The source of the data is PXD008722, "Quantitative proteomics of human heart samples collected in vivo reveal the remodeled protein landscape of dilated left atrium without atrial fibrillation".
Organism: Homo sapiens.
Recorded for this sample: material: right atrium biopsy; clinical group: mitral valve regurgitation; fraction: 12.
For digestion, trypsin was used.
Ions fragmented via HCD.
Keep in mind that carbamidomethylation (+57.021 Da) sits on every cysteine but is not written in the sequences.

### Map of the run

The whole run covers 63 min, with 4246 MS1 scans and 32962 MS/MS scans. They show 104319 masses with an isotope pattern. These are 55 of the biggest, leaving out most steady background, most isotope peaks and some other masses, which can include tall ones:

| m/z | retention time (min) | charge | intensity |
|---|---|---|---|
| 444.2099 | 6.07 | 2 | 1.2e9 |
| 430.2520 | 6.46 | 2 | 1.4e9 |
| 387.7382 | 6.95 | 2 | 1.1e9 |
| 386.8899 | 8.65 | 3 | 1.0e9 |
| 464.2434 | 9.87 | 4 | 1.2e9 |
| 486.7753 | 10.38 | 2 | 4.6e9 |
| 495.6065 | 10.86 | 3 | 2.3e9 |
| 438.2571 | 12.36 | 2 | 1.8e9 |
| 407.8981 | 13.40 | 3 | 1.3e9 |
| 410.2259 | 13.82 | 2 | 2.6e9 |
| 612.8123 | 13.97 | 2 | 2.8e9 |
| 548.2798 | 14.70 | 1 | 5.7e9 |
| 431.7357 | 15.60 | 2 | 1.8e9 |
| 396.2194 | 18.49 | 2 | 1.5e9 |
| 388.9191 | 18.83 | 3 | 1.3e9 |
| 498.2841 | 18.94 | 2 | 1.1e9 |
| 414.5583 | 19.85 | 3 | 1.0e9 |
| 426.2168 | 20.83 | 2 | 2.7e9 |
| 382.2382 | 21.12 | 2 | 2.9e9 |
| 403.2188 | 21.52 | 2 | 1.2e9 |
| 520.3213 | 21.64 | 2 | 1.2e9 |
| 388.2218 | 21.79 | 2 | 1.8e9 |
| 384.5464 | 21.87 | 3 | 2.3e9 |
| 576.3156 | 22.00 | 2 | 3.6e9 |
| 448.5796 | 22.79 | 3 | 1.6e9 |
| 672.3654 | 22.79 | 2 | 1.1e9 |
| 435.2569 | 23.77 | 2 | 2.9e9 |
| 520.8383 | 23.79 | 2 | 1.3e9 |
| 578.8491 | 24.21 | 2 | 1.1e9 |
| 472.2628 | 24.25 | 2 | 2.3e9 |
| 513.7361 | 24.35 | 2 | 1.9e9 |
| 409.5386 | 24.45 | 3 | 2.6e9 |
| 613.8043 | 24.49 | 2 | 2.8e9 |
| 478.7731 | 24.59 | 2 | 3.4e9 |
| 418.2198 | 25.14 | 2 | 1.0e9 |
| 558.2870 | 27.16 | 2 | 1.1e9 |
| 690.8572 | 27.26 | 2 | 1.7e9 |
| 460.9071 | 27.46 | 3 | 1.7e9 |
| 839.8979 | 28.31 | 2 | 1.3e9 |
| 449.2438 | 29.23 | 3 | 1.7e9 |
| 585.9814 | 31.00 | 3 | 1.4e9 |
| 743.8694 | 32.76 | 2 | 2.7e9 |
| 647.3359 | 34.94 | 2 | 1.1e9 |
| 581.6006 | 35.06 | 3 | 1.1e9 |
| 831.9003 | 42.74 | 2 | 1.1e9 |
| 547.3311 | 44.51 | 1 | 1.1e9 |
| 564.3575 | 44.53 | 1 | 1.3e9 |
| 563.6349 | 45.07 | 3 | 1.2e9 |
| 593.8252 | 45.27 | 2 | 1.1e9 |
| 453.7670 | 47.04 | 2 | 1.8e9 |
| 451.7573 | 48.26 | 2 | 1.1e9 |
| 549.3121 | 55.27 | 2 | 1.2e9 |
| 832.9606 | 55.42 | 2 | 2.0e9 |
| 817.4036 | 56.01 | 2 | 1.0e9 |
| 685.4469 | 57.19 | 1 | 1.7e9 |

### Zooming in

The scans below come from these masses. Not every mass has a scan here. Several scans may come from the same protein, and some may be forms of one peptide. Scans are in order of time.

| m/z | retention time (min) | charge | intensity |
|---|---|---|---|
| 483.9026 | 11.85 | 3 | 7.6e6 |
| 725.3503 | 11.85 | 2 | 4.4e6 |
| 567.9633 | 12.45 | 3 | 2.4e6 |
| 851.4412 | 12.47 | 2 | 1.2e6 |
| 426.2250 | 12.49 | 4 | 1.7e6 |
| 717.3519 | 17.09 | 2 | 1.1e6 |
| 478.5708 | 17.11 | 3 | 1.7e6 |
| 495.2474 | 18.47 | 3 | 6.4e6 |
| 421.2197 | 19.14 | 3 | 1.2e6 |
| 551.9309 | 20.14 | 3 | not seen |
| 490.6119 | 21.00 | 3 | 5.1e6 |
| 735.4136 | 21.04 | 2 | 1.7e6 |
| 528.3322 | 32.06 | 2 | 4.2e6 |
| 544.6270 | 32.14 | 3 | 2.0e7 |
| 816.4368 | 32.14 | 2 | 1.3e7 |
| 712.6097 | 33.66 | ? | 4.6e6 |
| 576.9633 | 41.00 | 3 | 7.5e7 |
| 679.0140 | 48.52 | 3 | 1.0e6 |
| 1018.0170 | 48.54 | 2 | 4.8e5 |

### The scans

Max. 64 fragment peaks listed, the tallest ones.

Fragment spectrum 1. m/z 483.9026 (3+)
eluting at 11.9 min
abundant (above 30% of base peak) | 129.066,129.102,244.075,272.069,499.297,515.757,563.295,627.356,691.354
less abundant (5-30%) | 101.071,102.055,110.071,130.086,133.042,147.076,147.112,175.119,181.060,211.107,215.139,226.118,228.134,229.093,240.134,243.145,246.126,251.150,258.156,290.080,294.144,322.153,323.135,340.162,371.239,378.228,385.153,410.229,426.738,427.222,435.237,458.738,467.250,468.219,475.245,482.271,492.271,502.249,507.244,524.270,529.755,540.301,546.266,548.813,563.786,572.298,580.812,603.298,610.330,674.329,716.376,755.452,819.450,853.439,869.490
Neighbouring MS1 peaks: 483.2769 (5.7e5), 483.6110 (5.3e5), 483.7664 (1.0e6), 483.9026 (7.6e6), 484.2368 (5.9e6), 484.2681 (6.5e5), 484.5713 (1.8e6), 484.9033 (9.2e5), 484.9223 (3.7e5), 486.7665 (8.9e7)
Match: ECLNNKQQLM(ox)R
Match probability: 99%
From: STE20-like serine/threonine-protein kinase (SLK, Q9H2G2)
Peak labels: 101.07 = imm(Q), 102.06 = a1, 133.04 = imm(C(cam)), 175.12 = y1, 258.16 = y2-CH4SO, 272.07 = b2-H2O, 290.08 = b2, 322.15 = y2, 371.24 = y3-CH4SO, 378.23 = y6-CH4SO++, 385.15 = b3-H2O, 410.23 = y6++, 435.24 = y3, 458.74 = y7-NH3++, 467.25 = y7++, 492.27 = y8-CH4SO++, 499.30 = y4-CH4SO, 515.76 = y8-NH3++, 524.27 = y8++, 546.27 = y4-NH3, 548.81 = y9-CH4SO++, 563.30 = y4, 572.30 = y9-NH3++, 580.81 = y9++, 627.36 = y5-CH4SO, 674.33 = y5-NH3, 691.35 = y5, 755.45 = y6-CH4SO, 819.45 = y6, 869.49 = y7-CH4SO

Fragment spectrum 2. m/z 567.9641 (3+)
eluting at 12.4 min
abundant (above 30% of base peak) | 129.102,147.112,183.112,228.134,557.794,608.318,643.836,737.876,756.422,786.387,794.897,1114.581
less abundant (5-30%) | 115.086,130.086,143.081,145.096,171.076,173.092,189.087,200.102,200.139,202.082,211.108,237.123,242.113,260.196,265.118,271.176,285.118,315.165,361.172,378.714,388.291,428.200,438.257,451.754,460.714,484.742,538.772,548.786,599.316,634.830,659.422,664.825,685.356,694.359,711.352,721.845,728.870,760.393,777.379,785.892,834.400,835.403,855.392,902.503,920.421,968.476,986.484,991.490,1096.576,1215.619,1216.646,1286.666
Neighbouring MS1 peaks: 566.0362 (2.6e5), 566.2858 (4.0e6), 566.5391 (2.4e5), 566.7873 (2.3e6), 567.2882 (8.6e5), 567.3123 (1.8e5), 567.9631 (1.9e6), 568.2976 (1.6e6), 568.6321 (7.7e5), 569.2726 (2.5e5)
Match: INSTATPDQDRDKIK
Match probability: 99%
From: STE20-like serine/threonine-protein kinase (SLK, Q9H2G2)
Peak labels: 129.10 = y1-H2O, 130.09 = y1-NH3, 145.10 = TA-CO internal, 147.11 = y1, 171.08 = ST-H2O internal, 173.09 = TA internal, 189.09 = ST internal, 200.14 = a2, 202.08 = NS internal, 211.11 = b2-NH3, 228.13 = b2, 260.20 = y2, 315.17 = b3, 361.17 = STAT internal, 388.29 = y3, 451.75 = y7++, 548.79 = y9-H2O++, 557.79 = y9++, 599.32 = y10-H2O++, 608.32 = y10++, 634.83 = y11-H2O++, 643.84 = y11++, 659.42 = y5, 685.36 = b7, 694.36 = y12++, 721.85 = b13++, 728.87 = y13-H2O++, 737.88 = y13++, 785.89 = y14-H2O++, 786.39 = y14-NH3++, 794.90 = y14++, 902.50 = y7, 1096.58 = y9-H2O, 1114.58 = y9, 1215.62 = y10, 1286.67 = y11

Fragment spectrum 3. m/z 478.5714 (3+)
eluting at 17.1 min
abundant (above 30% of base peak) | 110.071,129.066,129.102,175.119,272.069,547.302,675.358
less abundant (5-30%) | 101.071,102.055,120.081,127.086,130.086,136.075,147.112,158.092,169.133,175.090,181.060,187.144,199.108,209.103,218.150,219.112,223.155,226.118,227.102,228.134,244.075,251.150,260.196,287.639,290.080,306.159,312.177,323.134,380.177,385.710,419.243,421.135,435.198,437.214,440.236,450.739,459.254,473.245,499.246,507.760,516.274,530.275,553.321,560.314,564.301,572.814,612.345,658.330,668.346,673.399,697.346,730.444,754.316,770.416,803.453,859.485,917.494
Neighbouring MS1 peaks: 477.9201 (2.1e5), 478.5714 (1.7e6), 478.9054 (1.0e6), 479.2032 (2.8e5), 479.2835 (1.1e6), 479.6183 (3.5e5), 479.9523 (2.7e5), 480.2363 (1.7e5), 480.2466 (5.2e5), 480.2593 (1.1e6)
Relative to scan 1, the neutral mass is about 15.99 Da lighter. The peaks in common include that scan's b2 and y1. Moved by the same mass: scan 1's y2 to 306.16, y3 to 419.24, y4 to 547.30, y5 to 675.36, y6 to 803.45.
Match: ECLNNKQQLMR
Match probability: 99%
From: STE20-like serine/threonine-protein kinase (SLK, Q9H2G2)
Peak labels: 101.07 = imm(Q), 102.06 = a1, 158.09 = y1-NH3, 175.12 = y1, 272.07 = b2-H2O, 290.08 = b2, 306.16 = y2, 380.18 = b6++, 419.24 = y3, 435.20 = b7-H2O++, 450.74 = y7-NH3++, 459.25 = y7++, 507.76 = y8-NH3++, 516.27 = y8++, 530.28 = y4-NH3, 547.30 = y4, 564.30 = y9-NH3++, 572.81 = y9++, 658.33 = y5-NH3, 675.36 = y5, 803.45 = y6, 917.49 = y7

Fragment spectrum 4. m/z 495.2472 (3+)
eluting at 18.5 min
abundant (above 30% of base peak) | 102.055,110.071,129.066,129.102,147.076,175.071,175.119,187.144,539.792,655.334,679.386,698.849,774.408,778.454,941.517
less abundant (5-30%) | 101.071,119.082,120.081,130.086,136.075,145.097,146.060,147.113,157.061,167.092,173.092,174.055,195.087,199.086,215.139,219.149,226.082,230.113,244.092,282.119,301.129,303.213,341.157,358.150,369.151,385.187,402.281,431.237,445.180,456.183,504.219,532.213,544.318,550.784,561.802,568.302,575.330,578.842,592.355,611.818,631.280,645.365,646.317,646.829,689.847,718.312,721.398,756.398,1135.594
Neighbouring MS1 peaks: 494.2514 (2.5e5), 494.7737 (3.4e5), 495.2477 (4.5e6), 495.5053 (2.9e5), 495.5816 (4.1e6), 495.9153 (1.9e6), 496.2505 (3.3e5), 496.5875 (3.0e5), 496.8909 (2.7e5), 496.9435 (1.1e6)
Match: SSSSGHYVSW(kyn)VKR
Match probability: 90%
From: Ubiquitin carboxyl-terminal hydrolase 14 (USP14, P54578)
Peak labels: 110.07 = imm(H), 136.08 = imm(Y), 147.08 = a2, 157.06 = b2-H2O, 167.09 = GH-CO internal, 175.07 = b2, 175.12 = y1, 195.09 = GH internal, 244.09 = b3-H2O, 282.12 = SGH internal, 301.13 = HY internal, 303.21 = y2, 358.15 = GHY internal, 369.15 = SSGH internal, 402.28 = y3, 445.18 = SGHY internal, 539.79 = y8++, 568.30 = y9++, 575.33 = y4-NH3, 592.36 = y4, 611.82 = y10++, 655.33 = y11++, 679.39 = y5, 689.85 = y12-H2O++, 698.85 = y12++, 778.45 = y6, 941.52 = y7, 1135.59 = y9

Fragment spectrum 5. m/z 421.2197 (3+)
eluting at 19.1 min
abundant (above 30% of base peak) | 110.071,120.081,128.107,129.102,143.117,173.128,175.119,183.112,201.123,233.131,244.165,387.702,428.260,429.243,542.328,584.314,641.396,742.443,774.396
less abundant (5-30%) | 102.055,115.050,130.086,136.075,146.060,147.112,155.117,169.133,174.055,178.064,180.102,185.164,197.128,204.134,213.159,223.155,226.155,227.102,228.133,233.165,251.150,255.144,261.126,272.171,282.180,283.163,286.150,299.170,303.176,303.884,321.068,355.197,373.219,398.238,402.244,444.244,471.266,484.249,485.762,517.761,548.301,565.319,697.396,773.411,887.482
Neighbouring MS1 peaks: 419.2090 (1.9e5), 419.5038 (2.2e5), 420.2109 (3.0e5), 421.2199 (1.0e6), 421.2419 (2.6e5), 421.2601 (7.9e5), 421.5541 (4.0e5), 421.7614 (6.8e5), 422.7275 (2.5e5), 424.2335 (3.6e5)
Match: GGIM(ox)LPEKSQ(deam)GK
Match probability: 85%
Not ruled out: something else (confidence 15%)
From: 10 kDa heat shock protein, mitochondrial (HSPE1, P61604)
Peak labels: 102.06 = imm(E), 115.05 = b2, 129.10 = y1-H2O, 130.09 = y1-NH3, 147.11 = y1, 204.13 = y2, 228.13 = b3, 387.70 = y7++, 444.24 = y8++, 485.76 = y9-CH4SO++, 517.76 = y9++, 548.30 = y5, 774.40 = y7, 887.48 = y8

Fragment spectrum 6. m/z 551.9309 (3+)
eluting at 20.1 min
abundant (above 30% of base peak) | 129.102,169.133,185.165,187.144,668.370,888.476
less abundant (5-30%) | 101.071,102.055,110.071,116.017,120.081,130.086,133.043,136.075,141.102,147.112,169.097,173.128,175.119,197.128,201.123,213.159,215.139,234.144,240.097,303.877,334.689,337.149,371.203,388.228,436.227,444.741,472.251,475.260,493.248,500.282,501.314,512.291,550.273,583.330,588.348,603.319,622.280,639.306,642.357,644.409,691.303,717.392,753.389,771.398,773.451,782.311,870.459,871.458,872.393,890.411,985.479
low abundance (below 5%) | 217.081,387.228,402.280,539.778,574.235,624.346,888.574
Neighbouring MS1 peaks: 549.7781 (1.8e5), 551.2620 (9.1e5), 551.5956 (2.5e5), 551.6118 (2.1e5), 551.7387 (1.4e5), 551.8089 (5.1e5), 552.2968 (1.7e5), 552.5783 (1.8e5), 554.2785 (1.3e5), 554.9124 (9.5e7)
Match: not identified

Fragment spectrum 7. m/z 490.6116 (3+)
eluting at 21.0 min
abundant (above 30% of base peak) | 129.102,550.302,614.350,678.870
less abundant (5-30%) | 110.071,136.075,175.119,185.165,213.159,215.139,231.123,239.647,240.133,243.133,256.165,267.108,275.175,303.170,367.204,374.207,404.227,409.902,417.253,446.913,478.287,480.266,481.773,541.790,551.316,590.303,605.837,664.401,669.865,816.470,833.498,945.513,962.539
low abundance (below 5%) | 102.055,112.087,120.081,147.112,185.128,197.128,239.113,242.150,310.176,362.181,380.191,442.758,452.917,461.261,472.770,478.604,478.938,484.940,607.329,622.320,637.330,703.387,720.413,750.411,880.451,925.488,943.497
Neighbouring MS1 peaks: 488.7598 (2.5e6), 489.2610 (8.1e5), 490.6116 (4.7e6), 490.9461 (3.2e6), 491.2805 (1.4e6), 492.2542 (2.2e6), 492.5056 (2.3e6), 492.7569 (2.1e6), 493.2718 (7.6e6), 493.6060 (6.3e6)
Match: LEKHELIEFRR
Match probability: 99%
From: Clathrin heavy chain 1 (CLTC, Q00610)
Peak labels: 102.06 = imm(E), 110.07 = imm(H), 112.09 = imm(R-NH3), 120.08 = imm(F), 175.12 = y1, 215.14 = a2, 239.11 = HE-CO internal, 239.65 = y3++, 243.13 = b2, 267.11 = HE internal, 362.18 = HEL-H2O internal, 367.20 = y8+++, 380.19 = HEL internal, 409.90 = y9+++, 417.25 = y6++, 452.92 = y10+++, 461.26 = y3-NH3, 472.77 = y7-H2O++, 478.29 = y3, 481.77 = y7++, 484.94 = p-NH3+++, 541.79 = y8-NH3++, 550.30 = y8++, 590.30 = y4-NH3, 605.84 = y9-NH3++, 607.33 = y4, 614.35 = y9++, 637.33 = b5, 669.87 = y10-H2O++, 678.87 = y10++, 703.39 = y5-NH3, 720.41 = y5, 750.41 = b6, 816.47 = y6-NH3, 833.50 = y6, 945.51 = y7-NH3, 962.54 = y7

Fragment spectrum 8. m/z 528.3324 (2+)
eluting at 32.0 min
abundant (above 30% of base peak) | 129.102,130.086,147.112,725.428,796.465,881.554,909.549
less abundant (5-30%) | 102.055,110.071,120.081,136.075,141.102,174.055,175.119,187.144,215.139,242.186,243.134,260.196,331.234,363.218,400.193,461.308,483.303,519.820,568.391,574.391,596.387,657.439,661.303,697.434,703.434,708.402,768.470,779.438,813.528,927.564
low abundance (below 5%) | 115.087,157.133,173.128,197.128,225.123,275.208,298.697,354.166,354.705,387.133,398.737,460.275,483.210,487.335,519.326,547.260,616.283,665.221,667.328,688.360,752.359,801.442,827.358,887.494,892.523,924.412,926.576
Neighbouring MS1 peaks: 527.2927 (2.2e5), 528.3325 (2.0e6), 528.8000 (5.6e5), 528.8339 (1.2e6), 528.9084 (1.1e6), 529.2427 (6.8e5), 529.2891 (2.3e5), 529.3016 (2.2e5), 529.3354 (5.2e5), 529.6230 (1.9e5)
Match: RVLNLEALK
Match probability: 99%
From: DENN domain-containing protein 10 (DENND10, Q8TCE6) (or a close relative)
Peak labels: 102.06 = imm(E), 129.10 = y1-H2O, 130.09 = y1-NH3, 147.11 = y1, 215.14 = LE-CO internal, 225.12 = LE-H2O internal, 242.19 = y2-H2O, 243.13 = LE internal, 260.20 = y2, 298.70 = b5++, 331.23 = y3, 354.71 = b6-NH3++, 363.22 = b6++, 398.74 = b7++, 460.28 = y4, 483.30 = b4, 519.33 = p-H2O++, 519.82 = p-NH3++, 568.39 = a5, 596.39 = b5, 697.43 = a6, 708.40 = b6-NH3, 725.43 = b6, 768.47 = a7, 779.44 = b7-NH3, 796.47 = b7, 881.55 = a8, 892.52 = b8-NH3, 909.55 = b8

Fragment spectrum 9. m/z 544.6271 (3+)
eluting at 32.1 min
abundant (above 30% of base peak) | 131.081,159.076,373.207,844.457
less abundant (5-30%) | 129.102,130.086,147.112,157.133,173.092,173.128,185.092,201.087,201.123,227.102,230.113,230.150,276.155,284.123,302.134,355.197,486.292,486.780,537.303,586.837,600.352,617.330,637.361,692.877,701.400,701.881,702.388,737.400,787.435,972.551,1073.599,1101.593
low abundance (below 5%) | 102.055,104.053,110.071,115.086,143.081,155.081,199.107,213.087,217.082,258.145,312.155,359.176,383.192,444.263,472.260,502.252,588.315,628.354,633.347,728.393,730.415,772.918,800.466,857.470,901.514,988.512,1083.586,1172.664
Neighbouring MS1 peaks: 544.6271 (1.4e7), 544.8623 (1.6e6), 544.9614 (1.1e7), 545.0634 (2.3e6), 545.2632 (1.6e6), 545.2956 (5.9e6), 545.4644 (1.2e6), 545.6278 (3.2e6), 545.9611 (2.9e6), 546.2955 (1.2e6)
Match: SAAETVTKGGIMLPEK
Match probability: 99%
From: 10 kDa heat shock protein, mitochondrial (HSPE1, P61604)
Peak labels: 102.06 = imm(E), 104.05 = imm(M), 115.09 = AA-CO internal, 129.10 = y1-H2O, 130.09 = y1-NH3, 131.08 = a2, 143.08 = AA internal, 147.11 = y1, 159.08 = b2, 173.09 = AE-CO internal, 173.13 = TV-CO internal, 199.11 = PE-CO internal, 201.09 = AE internal, 201.12 = TV internal, 227.10 = PE internal, 230.11 = b3, 230.15 = TK internal, 258.15 = y2-H2O, 276.16 = y2, 284.12 = AET-H2O internal, 302.13 = AET internal, 355.20 = y3-H2O, 359.18 = GGIM internal, 373.21 = y3, 486.29 = y4, 486.78 = y9++, 537.30 = y10++, 586.84 = y11++, 617.33 = y5, 628.35 = y12-H2O++, 637.36 = y12++, 692.88 = y13-H2O++, 701.88 = y13++, 702.39 = y13++ 13C, 728.39 = y14-H2O++, 730.42 = y6, 737.40 = y14++, 772.92 = y15++, 787.44 = y7, 844.46 = y8, 972.55 = y9, 1073.60 = y10, 1172.66 = y11

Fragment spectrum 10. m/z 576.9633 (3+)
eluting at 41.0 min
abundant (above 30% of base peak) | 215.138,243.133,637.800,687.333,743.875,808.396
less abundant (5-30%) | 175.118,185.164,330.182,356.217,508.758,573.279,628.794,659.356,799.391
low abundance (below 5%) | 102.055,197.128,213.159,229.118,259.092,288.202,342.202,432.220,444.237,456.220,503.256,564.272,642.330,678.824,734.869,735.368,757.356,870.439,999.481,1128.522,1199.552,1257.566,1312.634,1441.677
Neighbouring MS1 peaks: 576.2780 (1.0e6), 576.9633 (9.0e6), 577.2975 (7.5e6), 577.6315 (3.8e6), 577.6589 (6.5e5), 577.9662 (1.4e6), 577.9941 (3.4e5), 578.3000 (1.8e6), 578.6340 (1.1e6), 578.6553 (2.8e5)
Match: LEEEQEKNQLLAER
Match probability: 65%
Not ruled out: something else (confidence 35%)
From: Transcriptional repressor CTCFL (CTCFL, Q8NI51), if the peptide is right
Peak labels: 102.06 = imm(E), 175.12 = y1, 215.14 = a2, 243.13 = b2, 259.09 = EE internal, 734.87 = y12-H2O++, 735.37 = y12-NH3++, 743.88 = y12++, 799.39 = y13-H2O++, 808.40 = y13++, 1128.52 = b9

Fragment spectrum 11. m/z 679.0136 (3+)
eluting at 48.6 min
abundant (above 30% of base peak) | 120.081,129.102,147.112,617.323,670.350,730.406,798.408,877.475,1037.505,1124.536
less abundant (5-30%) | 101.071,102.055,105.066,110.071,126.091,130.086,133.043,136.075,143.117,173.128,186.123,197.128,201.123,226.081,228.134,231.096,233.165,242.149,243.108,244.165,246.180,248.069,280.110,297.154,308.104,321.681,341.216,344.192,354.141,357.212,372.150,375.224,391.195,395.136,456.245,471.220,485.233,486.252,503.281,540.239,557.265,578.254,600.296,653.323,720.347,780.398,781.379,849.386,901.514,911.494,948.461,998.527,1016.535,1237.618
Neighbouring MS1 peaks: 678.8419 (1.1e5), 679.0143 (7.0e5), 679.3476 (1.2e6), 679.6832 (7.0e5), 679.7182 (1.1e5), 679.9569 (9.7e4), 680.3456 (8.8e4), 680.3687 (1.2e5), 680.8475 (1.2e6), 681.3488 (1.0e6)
Match: GKENQLQLSCFINQEVK
Match probability: 99%
From: Ubiquitin carboxyl-terminal hydrolase 14 (USP14, P54578)
Peak labels: 101.07 = imm(Q), 102.06 = imm(E), 120.08 = imm(F), 129.10 = y1-H2O, 130.09 = y1-NH3, 133.04 = imm(C(cam)), 147.11 = y1, 173.13 = LS-CO internal, 186.12 = b2, 201.12 = LS internal, 228.13 = IN internal, 242.15 = QL internal, 243.11 = NQ internal, 246.18 = y2, 248.07 = SC internal, 280.11 = CF-CO internal, 297.15 = b3-H2O, 308.10 = CF internal, 354.14 = ENQ-H2O internal, 357.21 = y3-H2O, 372.15 = ENQ internal, 375.22 = y3, 391.20 = b7-NH3++, 395.14 = SCF internal, 456.25 = b8++, 471.22 = NQEV internal, 485.23 = ENQL internal, 486.25 = y4-NH3, 503.28 = y4, 540.24 = b5-NH3, 557.27 = b5, 600.30 = y5-NH3, 617.32 = y5, 670.35 = b6, 730.41 = y6, 780.40 = b7-H2O, 781.38 = b7-NH3, 798.41 = b7, 877.48 = y7, 911.49 = b8, 998.53 = b9, 1037.51 = y8, 1124.54 = y9, 1237.62 = y10

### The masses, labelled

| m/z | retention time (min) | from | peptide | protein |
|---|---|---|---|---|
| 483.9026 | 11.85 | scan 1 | ECLNNKQQLM(ox)R | SLK |
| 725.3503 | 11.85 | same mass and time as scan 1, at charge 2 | ECLNNKQQLM(ox)R | SLK |
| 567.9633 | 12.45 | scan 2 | INSTATPDQDRDKIK | SLK |
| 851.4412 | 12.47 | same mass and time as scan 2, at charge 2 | INSTATPDQDRDKIK | SLK |
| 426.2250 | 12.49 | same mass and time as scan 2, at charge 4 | INSTATPDQDRDKIK | SLK |
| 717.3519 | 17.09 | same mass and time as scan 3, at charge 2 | ECLNNKQQLMR | SLK |
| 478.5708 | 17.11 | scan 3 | ECLNNKQQLMR | SLK |
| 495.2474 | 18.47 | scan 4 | SSSSGHYVSW(kyn)VKR | USP14 |
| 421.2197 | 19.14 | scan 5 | GGIM(ox)LPEKSQ(deam)GK | HSPE1 |
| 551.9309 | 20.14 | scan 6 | no label | - |
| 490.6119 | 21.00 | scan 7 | LEKHELIEFRR | CLTC |
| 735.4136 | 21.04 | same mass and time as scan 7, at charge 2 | LEKHELIEFRR | CLTC |
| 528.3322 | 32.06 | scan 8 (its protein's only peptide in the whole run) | RVLNLEALK | DENND10 (or a close relative) (rests on one peptide) |
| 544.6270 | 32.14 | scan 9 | SAAETVTKGGIMLPEK | HSPE1 |
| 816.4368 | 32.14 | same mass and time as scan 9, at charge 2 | SAAETVTKGGIMLPEK | HSPE1 |
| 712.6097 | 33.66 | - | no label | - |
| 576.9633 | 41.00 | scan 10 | LEEEQEKNQLLAER (uncertain) | CTCFL, if the peptide is right |
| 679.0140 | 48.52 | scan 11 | GKENQLQLSCFINQEVK | USP14 |
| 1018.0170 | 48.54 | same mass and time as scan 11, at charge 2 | GKENQLQLSCFINQEVK | USP14 |

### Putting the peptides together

- Scans 1, 2 and 3: 2 peptides of STE20-like serine/threonine-protein kinase (SLK, Q9H2G2). These scans cover residues 992-1002 and 1092-1106 of its 1235 residues.
- Scans 4 and 11: 2 peptides of Ubiquitin carboxyl-terminal hydrolase 14 (USP14, P54578). These scans cover residues 268-284 and 430-442 of its 494 residues.
- Scans 5 and 9: 2 peptides of 10 kDa heat shock protein, mitochondrial (HSPE1, P61604). These scans cover residues 21-40 of its 102 residues.